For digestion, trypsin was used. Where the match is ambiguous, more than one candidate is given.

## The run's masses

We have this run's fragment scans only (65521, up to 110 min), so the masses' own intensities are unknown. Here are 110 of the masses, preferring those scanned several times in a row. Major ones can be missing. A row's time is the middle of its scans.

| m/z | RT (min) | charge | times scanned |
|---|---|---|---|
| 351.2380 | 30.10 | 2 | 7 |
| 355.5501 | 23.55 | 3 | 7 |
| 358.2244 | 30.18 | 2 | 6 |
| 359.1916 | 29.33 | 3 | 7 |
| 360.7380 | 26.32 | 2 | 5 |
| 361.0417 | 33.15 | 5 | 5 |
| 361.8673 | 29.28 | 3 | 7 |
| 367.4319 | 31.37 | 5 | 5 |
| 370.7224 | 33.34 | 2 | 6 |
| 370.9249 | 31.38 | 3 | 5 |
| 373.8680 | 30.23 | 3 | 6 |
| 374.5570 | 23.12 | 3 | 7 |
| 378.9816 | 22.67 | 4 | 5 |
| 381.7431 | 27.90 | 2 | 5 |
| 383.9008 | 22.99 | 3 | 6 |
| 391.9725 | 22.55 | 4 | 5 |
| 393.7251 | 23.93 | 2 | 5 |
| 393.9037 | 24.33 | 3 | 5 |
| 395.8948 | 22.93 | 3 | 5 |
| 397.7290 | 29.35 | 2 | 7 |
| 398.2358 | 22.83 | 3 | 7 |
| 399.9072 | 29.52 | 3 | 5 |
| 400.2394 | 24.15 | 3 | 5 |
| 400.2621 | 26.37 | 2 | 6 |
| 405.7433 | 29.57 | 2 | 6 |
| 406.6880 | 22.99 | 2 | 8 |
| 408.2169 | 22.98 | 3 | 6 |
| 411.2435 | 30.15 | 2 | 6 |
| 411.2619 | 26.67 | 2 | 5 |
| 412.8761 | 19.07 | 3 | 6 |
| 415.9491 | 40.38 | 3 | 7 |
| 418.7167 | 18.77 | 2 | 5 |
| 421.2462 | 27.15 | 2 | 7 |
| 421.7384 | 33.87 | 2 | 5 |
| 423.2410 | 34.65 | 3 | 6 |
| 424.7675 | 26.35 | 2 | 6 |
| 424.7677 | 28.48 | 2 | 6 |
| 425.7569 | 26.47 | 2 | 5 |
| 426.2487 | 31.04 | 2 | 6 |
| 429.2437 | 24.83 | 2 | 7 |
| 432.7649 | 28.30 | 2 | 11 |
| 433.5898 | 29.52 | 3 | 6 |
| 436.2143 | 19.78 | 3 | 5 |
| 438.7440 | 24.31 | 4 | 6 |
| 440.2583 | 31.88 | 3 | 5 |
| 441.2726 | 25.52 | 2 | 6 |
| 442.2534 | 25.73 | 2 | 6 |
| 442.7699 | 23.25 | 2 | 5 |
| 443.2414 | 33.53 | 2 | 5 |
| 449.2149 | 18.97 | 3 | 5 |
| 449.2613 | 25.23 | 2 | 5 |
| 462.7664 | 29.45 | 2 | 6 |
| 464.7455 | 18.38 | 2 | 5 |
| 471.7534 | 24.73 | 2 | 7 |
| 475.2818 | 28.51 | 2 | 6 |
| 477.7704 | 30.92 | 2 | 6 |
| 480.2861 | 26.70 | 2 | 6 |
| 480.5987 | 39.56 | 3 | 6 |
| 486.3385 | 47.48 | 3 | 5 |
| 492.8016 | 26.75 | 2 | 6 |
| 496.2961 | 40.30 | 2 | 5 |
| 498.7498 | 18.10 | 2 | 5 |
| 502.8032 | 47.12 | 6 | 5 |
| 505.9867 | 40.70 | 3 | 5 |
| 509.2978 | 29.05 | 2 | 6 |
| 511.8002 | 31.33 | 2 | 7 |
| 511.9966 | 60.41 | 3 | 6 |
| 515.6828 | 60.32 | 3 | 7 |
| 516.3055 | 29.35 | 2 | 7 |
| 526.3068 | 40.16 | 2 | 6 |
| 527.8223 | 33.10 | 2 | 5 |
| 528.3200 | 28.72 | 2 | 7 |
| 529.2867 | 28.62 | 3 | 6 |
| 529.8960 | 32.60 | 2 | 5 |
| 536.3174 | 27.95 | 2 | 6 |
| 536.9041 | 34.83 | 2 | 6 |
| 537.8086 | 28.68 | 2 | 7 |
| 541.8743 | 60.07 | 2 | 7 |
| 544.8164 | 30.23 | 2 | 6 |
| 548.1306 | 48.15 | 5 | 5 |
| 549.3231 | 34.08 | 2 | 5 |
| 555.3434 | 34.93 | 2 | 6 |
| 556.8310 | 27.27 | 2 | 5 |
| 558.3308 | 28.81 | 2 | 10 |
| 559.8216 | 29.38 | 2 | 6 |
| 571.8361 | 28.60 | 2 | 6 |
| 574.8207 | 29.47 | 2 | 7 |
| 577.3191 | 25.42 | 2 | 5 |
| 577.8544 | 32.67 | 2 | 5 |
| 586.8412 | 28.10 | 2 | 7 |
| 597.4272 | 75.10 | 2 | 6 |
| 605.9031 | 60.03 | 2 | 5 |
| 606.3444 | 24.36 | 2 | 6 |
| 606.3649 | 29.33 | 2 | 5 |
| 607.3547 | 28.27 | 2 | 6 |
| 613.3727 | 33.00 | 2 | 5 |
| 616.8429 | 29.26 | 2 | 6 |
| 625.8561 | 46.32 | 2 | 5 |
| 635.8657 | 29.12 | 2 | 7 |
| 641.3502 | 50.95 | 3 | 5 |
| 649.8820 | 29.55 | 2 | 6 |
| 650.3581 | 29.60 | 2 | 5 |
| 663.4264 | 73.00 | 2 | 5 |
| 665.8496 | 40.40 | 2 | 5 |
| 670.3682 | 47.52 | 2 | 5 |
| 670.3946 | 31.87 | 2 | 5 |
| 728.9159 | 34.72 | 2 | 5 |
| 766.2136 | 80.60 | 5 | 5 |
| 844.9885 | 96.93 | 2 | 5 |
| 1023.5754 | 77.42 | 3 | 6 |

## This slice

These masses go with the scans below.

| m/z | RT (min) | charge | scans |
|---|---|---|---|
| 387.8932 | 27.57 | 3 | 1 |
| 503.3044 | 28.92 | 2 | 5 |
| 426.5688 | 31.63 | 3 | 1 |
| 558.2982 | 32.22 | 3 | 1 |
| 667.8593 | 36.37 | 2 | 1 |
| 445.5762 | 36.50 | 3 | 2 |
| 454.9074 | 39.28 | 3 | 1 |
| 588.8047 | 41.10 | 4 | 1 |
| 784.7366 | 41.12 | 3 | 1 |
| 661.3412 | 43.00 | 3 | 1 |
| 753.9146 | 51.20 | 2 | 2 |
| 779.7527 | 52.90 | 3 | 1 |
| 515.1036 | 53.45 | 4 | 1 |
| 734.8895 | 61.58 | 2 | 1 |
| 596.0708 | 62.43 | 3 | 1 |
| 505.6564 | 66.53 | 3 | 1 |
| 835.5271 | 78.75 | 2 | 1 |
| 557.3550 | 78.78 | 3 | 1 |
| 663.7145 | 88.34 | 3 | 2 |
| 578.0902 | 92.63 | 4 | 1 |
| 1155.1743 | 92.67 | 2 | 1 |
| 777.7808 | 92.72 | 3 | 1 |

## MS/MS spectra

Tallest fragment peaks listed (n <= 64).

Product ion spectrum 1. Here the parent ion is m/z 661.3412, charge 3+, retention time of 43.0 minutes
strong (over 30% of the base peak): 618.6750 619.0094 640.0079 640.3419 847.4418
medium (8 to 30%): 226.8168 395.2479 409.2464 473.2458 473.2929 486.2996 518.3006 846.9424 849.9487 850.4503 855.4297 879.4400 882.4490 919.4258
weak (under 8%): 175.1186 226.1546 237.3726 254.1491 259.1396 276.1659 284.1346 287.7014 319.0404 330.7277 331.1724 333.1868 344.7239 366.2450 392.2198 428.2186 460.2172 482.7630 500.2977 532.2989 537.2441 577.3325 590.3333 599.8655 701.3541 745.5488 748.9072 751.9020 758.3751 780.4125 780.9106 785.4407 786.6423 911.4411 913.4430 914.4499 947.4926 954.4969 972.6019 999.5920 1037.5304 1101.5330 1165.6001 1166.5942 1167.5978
Likeliest peptide: (+304.21)-IRNEM(+15.99)VPGVEGGM(+15.99)TR
Certainty: fairly high, 90%
Peak identities: 175.12 -> y1, 259.14 -> y2-NH3, 276.17 -> y2, 287.70 -> b2++, 344.72 -> b3++, 409.25 -> b4++, 428.22 -> y9-CH4SO++, 460.22 -> y9++, 473.25 -> y5-CH4SO, 482.76 -> b5++, 532.30 -> b6++, 537.24 -> y5, 640.01 -> parent-CH4SO+++, 640.34 -> parent-CH4SO+++ 13C, 701.35 -> y7-CH4SO, 751.90 -> b11++, 758.38 -> y8-CH4SO, 780.41 -> b12++, 780.91 -> b12++ 13C, 855.43 -> y9-CH4SO, 919.43 -> y9, 947.49 -> b5-NH3, 954.50 -> y10-CH4SO, 999.59 -> b6-CH4SO, 1101.53 -> y11-CH4SO

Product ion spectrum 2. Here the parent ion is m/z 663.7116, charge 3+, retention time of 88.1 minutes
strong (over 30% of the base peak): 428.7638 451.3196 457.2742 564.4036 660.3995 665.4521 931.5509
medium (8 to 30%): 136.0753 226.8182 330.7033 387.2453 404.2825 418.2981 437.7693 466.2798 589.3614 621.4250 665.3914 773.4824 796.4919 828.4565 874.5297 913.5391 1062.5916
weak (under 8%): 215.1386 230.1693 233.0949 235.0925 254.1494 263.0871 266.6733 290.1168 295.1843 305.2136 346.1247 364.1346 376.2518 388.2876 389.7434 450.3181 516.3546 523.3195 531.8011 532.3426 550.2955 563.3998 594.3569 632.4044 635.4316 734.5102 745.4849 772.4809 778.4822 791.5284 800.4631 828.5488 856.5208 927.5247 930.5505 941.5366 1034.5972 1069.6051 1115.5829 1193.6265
Likeliest peptide: (+304.21)-VQGALTGMMMTLK(+304.21)
Certainty: high, 99%
Peak identities: 215.14 -> LT internal, 233.09 -> MT internal, 235.09 -> MM-CO internal, 263.09 -> MM internal, 290.12 -> TGM internal, 305.21 -> whole tag, 346.12 -> MMT-H2O internal, 364.13 -> MMT internal, 389.74 -> y4-H2O++, 404.28 -> b1, 451.32 -> y1, 532.34 -> b2, 564.40 -> y2, 589.36 -> b3, 632.40 -> a4, 660.40 -> b4, 665.45 -> y3, 745.48 -> a5, 773.48 -> b5, 778.48 -> y4-H2O, 796.49 -> y4, 856.52 -> b6-H2O, 874.53 -> b6, 913.54 -> b7-H2O, 927.52 -> y5, 931.55 -> b7, 1034.60 -> a8, 1062.59 -> b8, 1115.58 -> y7, 1193.63 -> b9

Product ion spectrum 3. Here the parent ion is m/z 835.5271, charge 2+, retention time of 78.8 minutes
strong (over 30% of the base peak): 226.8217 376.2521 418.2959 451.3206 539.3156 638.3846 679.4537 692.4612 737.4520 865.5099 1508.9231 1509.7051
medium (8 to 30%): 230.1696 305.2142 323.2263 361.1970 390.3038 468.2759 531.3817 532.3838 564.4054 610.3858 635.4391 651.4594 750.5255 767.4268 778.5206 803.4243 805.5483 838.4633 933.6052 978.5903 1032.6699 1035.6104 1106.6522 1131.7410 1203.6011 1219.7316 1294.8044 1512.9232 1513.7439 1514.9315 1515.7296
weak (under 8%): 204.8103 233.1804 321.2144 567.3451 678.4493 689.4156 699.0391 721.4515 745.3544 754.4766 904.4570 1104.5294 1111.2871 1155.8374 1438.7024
Likeliest peptide: (+304.21)-AYVVQLGALK(+304.21)
Certainty: high, 99%
Peak identities: 305.21 -> whole tag, 376.25 -> b1, 451.32 -> y1, 539.32 -> b2, 564.41 -> y2, 610.39 -> a3, 635.44 -> y3, 638.38 -> b3, 692.46 -> y4, 737.45 -> b4, 805.55 -> y5, 865.51 -> b5, 933.61 -> y6, 978.59 -> b6, 1032.67 -> y7, 1035.61 -> b7, 1106.65 -> b8, 1131.74 -> y8, 1219.73 -> b9, 1294.80 -> y9

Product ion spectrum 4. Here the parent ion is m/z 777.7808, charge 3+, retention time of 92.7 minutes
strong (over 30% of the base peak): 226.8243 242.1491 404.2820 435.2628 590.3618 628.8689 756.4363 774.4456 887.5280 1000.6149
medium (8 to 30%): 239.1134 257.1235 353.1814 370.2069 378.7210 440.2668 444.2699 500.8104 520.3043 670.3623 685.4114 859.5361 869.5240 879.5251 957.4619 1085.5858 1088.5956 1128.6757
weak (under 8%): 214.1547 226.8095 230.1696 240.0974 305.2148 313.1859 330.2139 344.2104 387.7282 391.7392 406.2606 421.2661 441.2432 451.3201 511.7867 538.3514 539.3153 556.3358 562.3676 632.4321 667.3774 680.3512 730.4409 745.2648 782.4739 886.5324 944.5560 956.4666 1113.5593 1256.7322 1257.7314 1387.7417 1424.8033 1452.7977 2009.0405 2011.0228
Likeliest peptide: (+304.21)-TNPLLTPFELPPFSK(+304.21) and a sodium ion in place of a proton (+21.982 Da), position not fixed by the fragments
Certainty: low, 40%
Peak identities: 305.21 -> whole tag, 391.74 -> y4++, 406.26 -> b1, 440.27 -> y5++, 451.32 -> y1, 520.30 -> b2, 538.35 -> y2, 685.41 -> y3, 730.44 -> b4, 782.47 -> y4, 879.53 -> y5, 1387.74 -> y9, 1424.80 -> a10, 1452.80 -> b10

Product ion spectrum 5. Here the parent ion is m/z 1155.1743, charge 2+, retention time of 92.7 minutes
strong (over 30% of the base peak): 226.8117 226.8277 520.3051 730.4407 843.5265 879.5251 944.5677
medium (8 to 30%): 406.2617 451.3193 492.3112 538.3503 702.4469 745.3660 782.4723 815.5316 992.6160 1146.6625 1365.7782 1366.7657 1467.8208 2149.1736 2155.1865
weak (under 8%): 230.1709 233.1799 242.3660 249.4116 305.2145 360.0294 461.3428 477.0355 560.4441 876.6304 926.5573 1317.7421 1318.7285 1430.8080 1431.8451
Likeliest peptide: (+304.21)-TNPLLTPFELPPFSK(+304.21)
Certainty: high, 99%
Peak identities: 305.21 -> whole tag, 406.26 -> b1, 451.32 -> y1, 492.31 -> a2, 520.31 -> b2, 538.35 -> y2, 702.45 -> a4, 730.44 -> b4, 782.47 -> y4, 815.53 -> a5, 843.53 -> b5, 879.53 -> y5, 926.56 -> b6-H2O, 944.57 -> b6, 992.62 -> y6, 1146.66 -> parent-NH3++, 1317.74 -> b9, 1365.78 -> y9, 1430.81 -> b10

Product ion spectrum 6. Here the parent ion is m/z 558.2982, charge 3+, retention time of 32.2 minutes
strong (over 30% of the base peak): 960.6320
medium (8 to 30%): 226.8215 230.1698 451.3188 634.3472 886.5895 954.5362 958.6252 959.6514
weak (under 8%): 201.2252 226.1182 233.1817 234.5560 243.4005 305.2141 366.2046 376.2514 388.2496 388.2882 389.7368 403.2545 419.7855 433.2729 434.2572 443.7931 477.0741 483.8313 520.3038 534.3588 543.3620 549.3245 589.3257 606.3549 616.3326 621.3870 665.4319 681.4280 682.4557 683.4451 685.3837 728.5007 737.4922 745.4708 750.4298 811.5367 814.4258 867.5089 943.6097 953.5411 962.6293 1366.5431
Likeliest peptide: (+304.21)-AGSNPQESM(+15.99)K(+304.21)
Certainty: fairly high, 90%
Peak identities: 305.21 -> whole tag, 376.25 -> b1, 433.27 -> b2, 451.32 -> y1, 520.30 -> b3, 534.36 -> y2-CH4SO, 606.35 -> a4, 616.33 -> b4-H2O, 621.39 -> y3-CH4SO, 634.35 -> b4, 685.38 -> y3, 750.43 -> y4-CH4SO, 814.43 -> y4

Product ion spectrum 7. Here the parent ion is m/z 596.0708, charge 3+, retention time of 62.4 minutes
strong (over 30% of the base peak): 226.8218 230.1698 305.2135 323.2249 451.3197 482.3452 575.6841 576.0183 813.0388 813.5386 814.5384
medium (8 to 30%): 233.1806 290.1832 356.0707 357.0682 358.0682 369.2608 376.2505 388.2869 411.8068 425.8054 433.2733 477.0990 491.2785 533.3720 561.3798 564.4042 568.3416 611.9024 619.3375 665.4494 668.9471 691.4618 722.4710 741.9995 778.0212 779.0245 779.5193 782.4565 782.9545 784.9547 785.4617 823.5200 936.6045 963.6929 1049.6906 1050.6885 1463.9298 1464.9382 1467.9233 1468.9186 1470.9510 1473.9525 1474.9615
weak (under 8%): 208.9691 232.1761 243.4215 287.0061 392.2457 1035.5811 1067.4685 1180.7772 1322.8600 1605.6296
Likeliest peptide: (+304.21)-K(+304.21)ILTGTIK(+304.21)
Certainty: high, 99%
Peak identities: 305.21 -> whole tag, 369.26 -> b1++, 425.81 -> b2++, 451.32 -> y1, 482.35 -> b3++, 561.38 -> b5++, 564.40 -> y2, 611.90 -> b6++, 665.45 -> y3, 722.47 -> y4, 823.52 -> y5, 936.60 -> y6, 963.69 -> b3, 1049.69 -> y7, 1050.69 -> y7 13C

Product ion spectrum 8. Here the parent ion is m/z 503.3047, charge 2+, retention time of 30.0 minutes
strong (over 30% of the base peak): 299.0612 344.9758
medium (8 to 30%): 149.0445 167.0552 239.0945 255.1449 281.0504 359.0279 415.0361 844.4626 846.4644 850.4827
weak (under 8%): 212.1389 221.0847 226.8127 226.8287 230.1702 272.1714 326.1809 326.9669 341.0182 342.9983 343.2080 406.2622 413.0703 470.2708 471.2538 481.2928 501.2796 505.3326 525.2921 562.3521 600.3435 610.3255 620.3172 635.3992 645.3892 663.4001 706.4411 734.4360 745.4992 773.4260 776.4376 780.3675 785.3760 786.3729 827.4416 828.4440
Likeliest peptide: (+304.21)-TVGTAPR
Certainty: fairly high, 90%
Peak identities: 255.14 -> y2-NH3, 272.17 -> y2, 326.18 -> y3-NH3, 343.21 -> y3, 406.26 -> b1, 501.28 -> y5, 505.33 -> b2, 562.35 -> b3, 600.34 -> y6, 645.39 -> b4-H2O, 663.40 -> b4, 706.44 -> a5, 734.44 -> b5

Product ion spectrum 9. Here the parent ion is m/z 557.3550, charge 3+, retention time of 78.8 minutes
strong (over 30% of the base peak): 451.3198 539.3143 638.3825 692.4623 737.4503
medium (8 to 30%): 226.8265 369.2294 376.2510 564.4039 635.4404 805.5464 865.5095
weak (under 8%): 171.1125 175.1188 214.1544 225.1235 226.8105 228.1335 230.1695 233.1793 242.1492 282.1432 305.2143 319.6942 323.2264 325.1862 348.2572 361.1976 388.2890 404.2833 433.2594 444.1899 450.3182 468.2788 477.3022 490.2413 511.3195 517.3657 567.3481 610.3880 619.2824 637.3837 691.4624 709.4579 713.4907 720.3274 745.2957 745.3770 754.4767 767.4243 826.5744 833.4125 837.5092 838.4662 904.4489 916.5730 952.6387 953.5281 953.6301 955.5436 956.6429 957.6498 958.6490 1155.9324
The same neutral mass as scan 3, in a different charge state and at about the same time. The peaks in common include that scan's b3, b4, b5, y1, y2, y3, y4 and y5.
Likeliest peptide: (+304.21)-AYVVQLGALK(+304.21)
Certainty: high, 99%
Peak identities: 171.11 -> LG internal, 214.15 -> QL-CO internal, 228.13 -> VQ internal, 242.15 -> QL internal, 305.21 -> whole tag, 348.26 -> a1, 376.25 -> b1, 451.32 -> y1, 511.32 -> a2, 539.31 -> b2, 564.40 -> y2, 610.39 -> a3, 635.44 -> y3, 638.38 -> b3, 692.46 -> y4, 709.46 -> a4, 737.45 -> b4, 805.55 -> y5, 837.51 -> a5, 865.51 -> b5, 916.57 -> y6-NH3

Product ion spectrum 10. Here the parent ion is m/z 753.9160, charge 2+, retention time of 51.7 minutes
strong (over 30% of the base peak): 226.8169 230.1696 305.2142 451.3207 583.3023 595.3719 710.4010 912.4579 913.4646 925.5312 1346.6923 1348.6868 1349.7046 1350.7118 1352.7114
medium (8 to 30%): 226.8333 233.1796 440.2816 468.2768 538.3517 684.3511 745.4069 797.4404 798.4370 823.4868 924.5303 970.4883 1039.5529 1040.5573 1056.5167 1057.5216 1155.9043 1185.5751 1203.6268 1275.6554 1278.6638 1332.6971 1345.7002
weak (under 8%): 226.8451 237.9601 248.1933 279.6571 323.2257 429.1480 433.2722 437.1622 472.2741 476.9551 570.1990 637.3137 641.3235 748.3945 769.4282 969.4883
Likeliest peptide: (+304.21)-YDTLDGSK(+304.21)
Certainty: high, 99%
Peak identities: 305.21 -> whole tag, 440.28 -> a1, 451.32 -> y1, 468.28 -> b1, 538.35 -> y2, 583.30 -> b2, 595.37 -> y3, 684.35 -> b3, 710.40 -> y4, 745.41 -> parent-NH3++, 797.44 -> b4, 823.49 -> y5, 912.46 -> b5, 924.53 -> y6, 969.49 -> b6, 1039.55 -> y7, 1040.56 -> y7 13C, 1056.52 -> b7

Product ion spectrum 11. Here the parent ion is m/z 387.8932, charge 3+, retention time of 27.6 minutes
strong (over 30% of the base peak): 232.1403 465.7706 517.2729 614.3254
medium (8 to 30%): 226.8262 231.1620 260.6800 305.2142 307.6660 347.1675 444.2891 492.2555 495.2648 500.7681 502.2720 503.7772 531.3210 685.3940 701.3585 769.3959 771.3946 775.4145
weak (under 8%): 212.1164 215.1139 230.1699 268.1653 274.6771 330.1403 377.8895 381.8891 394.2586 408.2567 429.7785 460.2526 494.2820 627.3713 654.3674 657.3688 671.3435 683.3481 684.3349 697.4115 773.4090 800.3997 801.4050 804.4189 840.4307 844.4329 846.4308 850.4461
Likeliest peptide: (+304.21)-RSPGLDGR
Certainty: high, 99%
Peak identities: 215.11 -> y2-NH3, 231.16 -> b1++, 232.14 -> y2, 268.17 -> PGL internal, 274.68 -> b2++, 305.21 -> whole tag, 307.67 -> y6++, 330.14 -> y3-NH3, 347.17 -> y3, 381.89 -> parent-H2O+++, 408.26 -> b5++, 460.25 -> y4, 465.77 -> b6++, 494.28 -> b7++, 517.27 -> y5, 531.32 -> b2-NH3, 614.33 -> y6, 683.35 -> y7-H2O, 684.33 -> y7-NH3, 685.39 -> b4-NH3, 701.36 -> y7

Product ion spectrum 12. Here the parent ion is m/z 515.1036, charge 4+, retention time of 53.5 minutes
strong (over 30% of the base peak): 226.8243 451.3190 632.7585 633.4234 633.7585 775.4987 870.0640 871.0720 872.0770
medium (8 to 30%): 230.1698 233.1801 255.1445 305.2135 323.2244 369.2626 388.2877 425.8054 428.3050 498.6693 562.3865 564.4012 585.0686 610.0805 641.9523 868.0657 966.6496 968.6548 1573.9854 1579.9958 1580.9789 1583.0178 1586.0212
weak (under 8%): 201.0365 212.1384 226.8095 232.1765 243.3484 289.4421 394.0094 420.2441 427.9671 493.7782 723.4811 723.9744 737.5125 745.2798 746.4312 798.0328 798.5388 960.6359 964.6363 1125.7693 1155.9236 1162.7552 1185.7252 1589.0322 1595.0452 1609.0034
Likeliest peptide: (+304.21)-K(+304.21)LK(+304.21)PNLK(+304.21)
Certainty: medium, 75%
Peak identities: 305.21 -> whole tag, 369.26 -> b1++, 425.81 -> b2++, 428.31 -> b3+++, 451.32 -> y1, 498.67 -> b5+++, 564.40 -> y2, 641.95 -> b3++, 737.51 -> b1, 775.50 -> y4

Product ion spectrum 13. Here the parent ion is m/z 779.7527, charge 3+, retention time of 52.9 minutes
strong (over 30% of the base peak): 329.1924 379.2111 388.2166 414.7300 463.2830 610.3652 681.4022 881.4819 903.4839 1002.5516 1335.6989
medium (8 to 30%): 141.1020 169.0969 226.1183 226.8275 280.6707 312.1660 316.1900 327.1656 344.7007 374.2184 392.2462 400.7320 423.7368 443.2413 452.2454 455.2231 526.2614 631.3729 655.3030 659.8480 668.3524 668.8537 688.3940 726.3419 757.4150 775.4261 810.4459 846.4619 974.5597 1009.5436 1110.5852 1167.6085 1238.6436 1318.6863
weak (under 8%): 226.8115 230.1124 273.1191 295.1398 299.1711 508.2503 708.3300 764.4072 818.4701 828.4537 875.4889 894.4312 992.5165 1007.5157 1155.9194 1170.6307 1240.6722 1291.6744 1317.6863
Likeliest peptide: (+304.21)-SAPAGSAGVPAGTQAEAPALPGR
Certainty: high, 99%
Peak identities: 141.10 -> AP-CO internal, 169.10 -> AP internal, 226.12 -> PAG internal, 230.11 -> TQ internal, 273.12 -> GSAG internal, 312.17 -> y3-NH3, 327.17 -> PAGT internal, 329.19 -> y3, 392.25 -> b1, 455.22 -> PAGTQ internal, 463.28 -> b2, 526.26 -> PAGTQA internal, 610.37 -> y6, 631.37 -> b4, 668.35 -> y14++, 668.85 -> y14++ 13C, 681.40 -> y7, 688.39 -> b5, 757.42 -> b6-H2O, 775.43 -> b6, 810.45 -> y8, 818.47 -> a7, 828.45 -> b7-H2O, 846.46 -> b7, 875.49 -> a8, 881.48 -> y9, 903.48 -> b8, 974.56 -> a9, 992.52 -> y10-NH3, 1002.55 -> b9, 1009.54 -> y10, 1110.59 -> y11, 1167.61 -> y12, 1170.63 -> b11, 1238.64 -> y13, 1317.69 -> y14-H2O, 1318.69 -> y14-H2O 13C, 1335.70 -> y14

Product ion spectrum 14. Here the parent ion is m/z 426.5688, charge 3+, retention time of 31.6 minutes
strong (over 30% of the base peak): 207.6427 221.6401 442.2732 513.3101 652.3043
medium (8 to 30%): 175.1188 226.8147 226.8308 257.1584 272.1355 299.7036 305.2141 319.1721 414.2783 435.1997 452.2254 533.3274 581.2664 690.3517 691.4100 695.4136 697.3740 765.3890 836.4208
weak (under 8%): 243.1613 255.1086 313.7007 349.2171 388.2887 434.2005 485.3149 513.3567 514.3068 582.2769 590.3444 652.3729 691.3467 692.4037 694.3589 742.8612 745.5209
Likeliest peptide: (+304.21)-HAIAEYNR
Certainty: high, 99%
Peak identities: 175.12 -> y1, 221.64 -> b1++, 257.16 -> b2++, 272.14 -> y2-NH3, 305.21 -> whole tag, 313.70 -> b3++, 349.22 -> b4++, 414.28 -> a1, 435.20 -> y3-NH3, 442.27 -> b1, 452.23 -> y3, 485.31 -> a2, 513.31 -> b2, 581.27 -> y4, 652.30 -> y5, 765.39 -> y6, 836.42 -> y7

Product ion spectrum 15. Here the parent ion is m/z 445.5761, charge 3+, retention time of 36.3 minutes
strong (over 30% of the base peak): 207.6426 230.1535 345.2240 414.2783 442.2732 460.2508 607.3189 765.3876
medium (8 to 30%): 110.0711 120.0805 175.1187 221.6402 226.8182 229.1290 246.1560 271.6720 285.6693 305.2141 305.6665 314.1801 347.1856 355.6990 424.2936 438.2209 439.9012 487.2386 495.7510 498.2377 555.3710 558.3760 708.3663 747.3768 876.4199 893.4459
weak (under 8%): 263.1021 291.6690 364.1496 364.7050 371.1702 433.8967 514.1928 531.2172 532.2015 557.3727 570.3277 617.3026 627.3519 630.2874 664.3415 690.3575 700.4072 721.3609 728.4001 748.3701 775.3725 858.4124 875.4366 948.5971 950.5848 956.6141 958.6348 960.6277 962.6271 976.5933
Likeliest peptide: (+304.21)-HQGTFDVAR
Certainty: high, 99%
Peak identities: 110.07 -> immonium H, 120.08 -> immonium F, 175.12 -> y1, 221.64 -> b1++, 229.13 -> y2-NH3, 246.16 -> y2, 263.10 -> FD internal, 285.67 -> b2++, 305.21 -> whole tag, 305.67 -> b3-NH3++, 314.18 -> b3++, 345.22 -> y3, 355.70 -> b4-H2O++, 364.15 -> TFD internal, 364.71 -> b4++, 414.28 -> a1, 438.22 -> y8-H2O++, 439.90 -> parent-NH3+++, 442.27 -> b1, 460.25 -> y4, 487.24 -> b6-NH3++, 495.75 -> b6++, 570.33 -> b2, 607.32 -> y5, 627.35 -> b3, 690.36 -> y6-H2O, 700.41 -> a4, 708.37 -> y6, 728.40 -> b4, 747.38 -> y7-H2O, 765.39 -> y7, 875.44 -> y8-H2O, 876.42 -> y8-NH3, 893.45 -> y8

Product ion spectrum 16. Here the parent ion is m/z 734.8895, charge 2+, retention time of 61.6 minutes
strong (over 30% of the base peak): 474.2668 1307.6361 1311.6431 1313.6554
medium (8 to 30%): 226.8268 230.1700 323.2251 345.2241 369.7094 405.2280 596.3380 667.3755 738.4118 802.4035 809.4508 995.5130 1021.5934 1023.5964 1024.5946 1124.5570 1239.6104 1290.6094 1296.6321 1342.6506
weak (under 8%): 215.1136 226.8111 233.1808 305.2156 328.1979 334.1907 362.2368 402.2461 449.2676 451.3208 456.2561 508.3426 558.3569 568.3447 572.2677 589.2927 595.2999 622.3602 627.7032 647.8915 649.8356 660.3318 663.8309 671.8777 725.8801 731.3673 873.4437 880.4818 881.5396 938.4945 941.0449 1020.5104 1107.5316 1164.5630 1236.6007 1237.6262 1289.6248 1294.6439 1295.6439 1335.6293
Likeliest peptide: (+304.21)-GSFAAAADELGR
Certainty: high, 99%
Peak identities: 215.11 -> y2-NH3, 305.22 -> whole tag, 328.20 -> y3-NH3, 345.22 -> y3, 362.24 -> b1, 449.27 -> b2, 456.26 -> y4-H2O, 474.27 -> y4, 568.34 -> a3, 572.27 -> y5-NH3, 589.29 -> y5, 596.34 -> b3, 660.33 -> y6, 667.38 -> b4, 725.88 -> parent-H2O++, 731.37 -> y7, 738.41 -> b5, 802.40 -> y8, 809.45 -> b6, 873.44 -> y9, 880.48 -> b7, 995.51 -> b8, 1020.51 -> y10, 1107.53 -> y11, 1124.56 -> b9, 1237.63 -> b10, 1294.64 -> b11, 1295.64 -> b11 13C

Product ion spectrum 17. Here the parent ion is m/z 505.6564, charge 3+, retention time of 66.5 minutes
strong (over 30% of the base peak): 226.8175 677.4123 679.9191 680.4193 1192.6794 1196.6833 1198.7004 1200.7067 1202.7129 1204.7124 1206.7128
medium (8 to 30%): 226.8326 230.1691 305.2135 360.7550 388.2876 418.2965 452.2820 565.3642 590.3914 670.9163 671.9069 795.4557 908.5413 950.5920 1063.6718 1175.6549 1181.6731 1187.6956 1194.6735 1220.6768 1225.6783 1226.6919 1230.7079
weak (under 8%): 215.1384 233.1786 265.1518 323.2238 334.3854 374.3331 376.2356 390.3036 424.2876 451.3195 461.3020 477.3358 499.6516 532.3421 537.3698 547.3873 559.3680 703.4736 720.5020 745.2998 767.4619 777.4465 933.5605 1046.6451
Likeliest peptide: (+304.21)-FLTEIK(+304.21)R
Certainty: fairly high, 95%
Peak identities: 305.21 -> whole tag, 360.76 -> y3++, 424.29 -> a1, 452.28 -> b1, 499.65 -> parent-H2O+++, 532.34 -> y6++, 537.37 -> a2, 565.36 -> b2, 590.39 -> y2-NH3, 670.92 -> b6++, 703.47 -> y3-NH3, 720.50 -> y3, 767.46 -> a4, 777.45 -> b4-H2O, 795.46 -> b4, 908.54 -> b5, 933.56 -> y5-NH3, 950.59 -> y5, 1046.65 -> y6-NH3, 1063.67 -> y6

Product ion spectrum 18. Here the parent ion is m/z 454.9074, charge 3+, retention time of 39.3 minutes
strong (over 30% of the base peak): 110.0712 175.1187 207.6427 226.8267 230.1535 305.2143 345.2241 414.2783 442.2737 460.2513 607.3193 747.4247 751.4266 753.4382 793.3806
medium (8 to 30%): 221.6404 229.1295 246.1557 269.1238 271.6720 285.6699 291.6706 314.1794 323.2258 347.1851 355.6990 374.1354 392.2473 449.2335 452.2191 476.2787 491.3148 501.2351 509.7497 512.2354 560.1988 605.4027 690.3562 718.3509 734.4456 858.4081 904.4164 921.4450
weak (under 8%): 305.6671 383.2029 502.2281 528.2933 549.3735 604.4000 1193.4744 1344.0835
Compared with scan 15, this peptide measures about 27.99 Da heavier. The peaks in common include that scan's b1++, b2++, b3++, y1, y2, y3, y4 and y5. Moved by the same mass, divided by the ion's charge: that scan's b6++ to 509.75, y7 to 793.38, y8 to 921.45.
Likeliest peptide: (+304.21)-HQGT(+27.99)FDVAR
Certainty: fairly high, 90%
Peak identities: 110.07 -> immonium H, 175.12 -> y1, 221.64 -> b1++, 229.13 -> y2-NH3, 246.16 -> y2, 285.67 -> b2++, 305.21 -> whole tag, 305.67 -> b3-NH3++, 314.18 -> b3++, 345.22 -> y3, 414.28 -> a1, 442.27 -> b1, 449.23 -> parent-NH3+++, 452.22 -> y8-H2O++, 460.25 -> y4, 501.24 -> b6-NH3++, 509.75 -> b6++, 607.32 -> y5, 718.35 -> y6-H2O, 793.38 -> y7, 904.42 -> y8-NH3, 921.45 -> y8

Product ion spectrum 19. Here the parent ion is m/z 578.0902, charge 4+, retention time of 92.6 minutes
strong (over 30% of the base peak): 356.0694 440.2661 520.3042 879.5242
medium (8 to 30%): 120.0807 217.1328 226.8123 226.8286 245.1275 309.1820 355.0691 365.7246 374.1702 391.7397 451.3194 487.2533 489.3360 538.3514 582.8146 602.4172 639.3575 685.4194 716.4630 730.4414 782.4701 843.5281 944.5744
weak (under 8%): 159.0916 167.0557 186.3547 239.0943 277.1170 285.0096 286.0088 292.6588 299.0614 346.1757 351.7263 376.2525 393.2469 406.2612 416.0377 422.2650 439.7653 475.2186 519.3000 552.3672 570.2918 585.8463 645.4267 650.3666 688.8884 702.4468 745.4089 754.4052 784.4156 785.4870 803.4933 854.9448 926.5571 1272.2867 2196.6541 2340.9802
Same neutral mass as scan 5, in a different charge state and at about the same time. Shared peaks include scan 5's b2, b4, b5, b6, y1, y2, y4 and y5.
Likeliest peptide: (+304.21)-TNPLLTPFELPPFSK(+304.21)
Certainty: high, 99%
Peak identities: 120.08 -> immonium F, 217.13 -> PF-CO internal, 245.13 -> PF internal, 277.12 -> FE internal, 346.18 -> TPF internal, 374.17 -> PFE internal, 391.74 -> y4++, 406.26 -> b1, 440.27 -> y5++, 451.32 -> y1, 475.22 -> TPFE internal, 487.25 -> PFEL internal, 520.30 -> b2, 538.35 -> y2, 685.42 -> y3, 702.45 -> a4, 730.44 -> b4, 782.47 -> y4, 843.53 -> b5, 879.52 -> y5, 926.56 -> b6-H2O, 944.57 -> b6

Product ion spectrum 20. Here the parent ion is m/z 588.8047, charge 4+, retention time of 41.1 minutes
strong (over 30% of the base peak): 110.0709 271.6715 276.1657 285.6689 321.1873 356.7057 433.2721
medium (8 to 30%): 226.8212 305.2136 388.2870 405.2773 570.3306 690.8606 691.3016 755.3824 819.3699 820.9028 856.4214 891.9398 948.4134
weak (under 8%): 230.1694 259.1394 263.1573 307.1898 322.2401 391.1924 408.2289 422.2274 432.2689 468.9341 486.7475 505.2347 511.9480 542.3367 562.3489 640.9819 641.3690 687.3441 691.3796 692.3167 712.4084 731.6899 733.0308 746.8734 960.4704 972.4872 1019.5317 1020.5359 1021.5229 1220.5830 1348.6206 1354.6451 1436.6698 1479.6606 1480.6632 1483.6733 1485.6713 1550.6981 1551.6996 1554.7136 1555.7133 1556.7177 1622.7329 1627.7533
Likeliest peptide: (+304.21)-QHAAMEK(+304.21)EQWNDTR
Certainty: high, 99%
Peak identities: 110.07 -> immonium H, 259.14 -> y2-NH3, 276.17 -> y2, 285.67 -> b2++, 305.21 -> whole tag, 321.19 -> b3++, 356.71 -> b4++, 391.19 -> y3, 405.28 -> a1, 422.23 -> b5++, 433.27 -> b1, 468.93 -> b7+++, 486.75 -> b6++, 505.23 -> y4, 511.95 -> b8+++, 542.34 -> a2, 562.35 -> EK(+304.21) internal, 570.33 -> b2, 641.37 -> b3, 690.86 -> y8++, 712.41 -> b4, 746.87 -> y9-NH3++, 755.38 -> y9++, 819.37 -> y6, 820.90 -> y10++, 856.42 -> y11++, 891.94 -> y12++, 948.41 -> y7, 960.47 -> y13++, 972.49 -> b6

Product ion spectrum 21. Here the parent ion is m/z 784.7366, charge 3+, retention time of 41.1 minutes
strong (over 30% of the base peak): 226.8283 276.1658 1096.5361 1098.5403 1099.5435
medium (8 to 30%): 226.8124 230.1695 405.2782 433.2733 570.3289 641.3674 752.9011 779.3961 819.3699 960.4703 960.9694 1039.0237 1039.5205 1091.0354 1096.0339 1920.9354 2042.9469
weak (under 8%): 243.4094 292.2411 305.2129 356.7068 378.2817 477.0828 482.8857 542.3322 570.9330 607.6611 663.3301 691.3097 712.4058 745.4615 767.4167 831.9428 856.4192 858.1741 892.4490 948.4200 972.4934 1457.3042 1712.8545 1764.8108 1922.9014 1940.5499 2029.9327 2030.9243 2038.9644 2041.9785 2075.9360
The same neutral mass as scan 20, at another charge and at about the same time. Shared peaks include scan 20's b4, b4++, b6, y2, y6, y7, y11++ and y13++.
Likeliest peptide: (+304.21)-QHAAMEK(+304.21)EQWNDTR
Certainty: high, 99%
Peak identities: 276.17 -> y2, 305.21 -> whole tag, 356.71 -> b4++, 405.28 -> a1, 433.27 -> b1, 542.33 -> a2, 570.33 -> b2, 641.37 -> b3, 691.31 -> y5, 712.41 -> b4, 767.42 -> b8++, 819.37 -> y6, 856.42 -> y11++, 948.42 -> y7, 960.47 -> y13++, 960.97 -> y13++ 13C, 972.49 -> b6, 1039.02 -> b12++, 1039.52 -> b12++ 13C

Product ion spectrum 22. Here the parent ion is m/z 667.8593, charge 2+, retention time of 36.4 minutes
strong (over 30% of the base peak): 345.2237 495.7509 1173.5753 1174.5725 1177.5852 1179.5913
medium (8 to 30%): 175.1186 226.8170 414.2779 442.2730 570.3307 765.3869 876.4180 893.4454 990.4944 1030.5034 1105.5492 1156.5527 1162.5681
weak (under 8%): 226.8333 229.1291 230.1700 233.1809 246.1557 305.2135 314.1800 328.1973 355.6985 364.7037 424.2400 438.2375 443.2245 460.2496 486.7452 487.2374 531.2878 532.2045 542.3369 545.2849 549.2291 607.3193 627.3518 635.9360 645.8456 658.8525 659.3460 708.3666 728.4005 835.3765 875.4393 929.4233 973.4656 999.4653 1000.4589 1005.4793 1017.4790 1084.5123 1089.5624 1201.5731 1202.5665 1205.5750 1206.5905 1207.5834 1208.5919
The same neutral mass as scan 15, in a different charge state and at about the same time. Recurring here: that scan's y1, y2, y3, y4, y5, y6, y7 and y8.
Likeliest peptide: (+304.21)-HQGTFDVAR
Certainty: high, 99%
Peak identities: 175.12 -> y1, 229.13 -> y2-NH3, 246.16 -> y2, 305.21 -> whole tag, 328.20 -> y3-NH3, 345.22 -> y3, 355.70 -> b4-H2O++, 364.70 -> b4++, 414.28 -> a1, 438.24 -> b5++, 442.27 -> b1, 443.22 -> y4-NH3, 460.25 -> y4, 486.75 -> b6-H2O++, 487.24 -> b6-NH3++, 495.75 -> b6++, 542.34 -> a2, 545.28 -> b7++, 570.33 -> b2, 607.32 -> y5, 627.35 -> b3, 658.85 -> parent-H2O++, 659.35 -> parent-NH3++, 708.37 -> y6, 728.40 -> b4, 765.39 -> y7, 875.44 -> y8-H2O, 876.42 -> y8-NH3, 893.45 -> y8, 973.47 -> b6-NH3, 990.49 -> b6, 1089.56 -> b7

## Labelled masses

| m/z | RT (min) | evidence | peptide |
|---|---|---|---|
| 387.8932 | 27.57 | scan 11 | (+304.21)-RSPGLDGR |
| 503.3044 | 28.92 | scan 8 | (+304.21)-TVGTAPR |
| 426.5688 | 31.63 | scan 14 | (+304.21)-HAIAEYNR |
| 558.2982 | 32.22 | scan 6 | (+304.21)-AGSNPQESM(+15.99)K(+304.21) |
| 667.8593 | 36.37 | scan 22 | (+304.21)-HQGTFDVAR |
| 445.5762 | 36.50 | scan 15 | (+304.21)-HQGTFDVAR |
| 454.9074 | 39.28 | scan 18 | (+304.21)-HQGT(+27.99)FDVAR |
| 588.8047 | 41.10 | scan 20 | (+304.21)-QHAAMEK(+304.21)EQWNDTR |
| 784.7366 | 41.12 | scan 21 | (+304.21)-QHAAMEK(+304.21)EQWNDTR |
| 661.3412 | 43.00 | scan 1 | (+304.21)-IRNEM(+15.99)VPGVEGGM(+15.99)TR |
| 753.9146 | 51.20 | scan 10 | (+304.21)-YDTLDGSK(+304.21) |
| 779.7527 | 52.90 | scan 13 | (+304.21)-SAPAGSAGVPAGTQAEAPALPGR |
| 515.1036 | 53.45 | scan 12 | (+304.21)-K(+304.21)LK(+304.21)PNLK(+304.21) (uncertain) |
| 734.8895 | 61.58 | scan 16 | (+304.21)-GSFAAAADELGR |
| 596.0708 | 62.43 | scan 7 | (+304.21)-K(+304.21)ILTGTIK(+304.21) |
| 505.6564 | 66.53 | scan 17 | (+304.21)-FLTEIK(+304.21)R |
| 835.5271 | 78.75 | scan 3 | (+304.21)-AYVVQLGALK(+304.21) |
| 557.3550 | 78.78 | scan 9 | (+304.21)-AYVVQLGALK(+304.21) |
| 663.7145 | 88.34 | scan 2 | (+304.21)-VQGALTGMMMTLK(+304.21) |
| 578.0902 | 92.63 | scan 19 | (+304.21)-TNPLLTPFELPPFSK(+304.21) |
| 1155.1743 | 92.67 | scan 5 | (+304.21)-TNPLLTPFELPPFSK(+304.21) |
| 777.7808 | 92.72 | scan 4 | (+304.21)-TNPLLTPFELPPFSK(+304.21) with a sodium ion in place of a proton (+21.982 Da) (unlocalised) (only a guess) |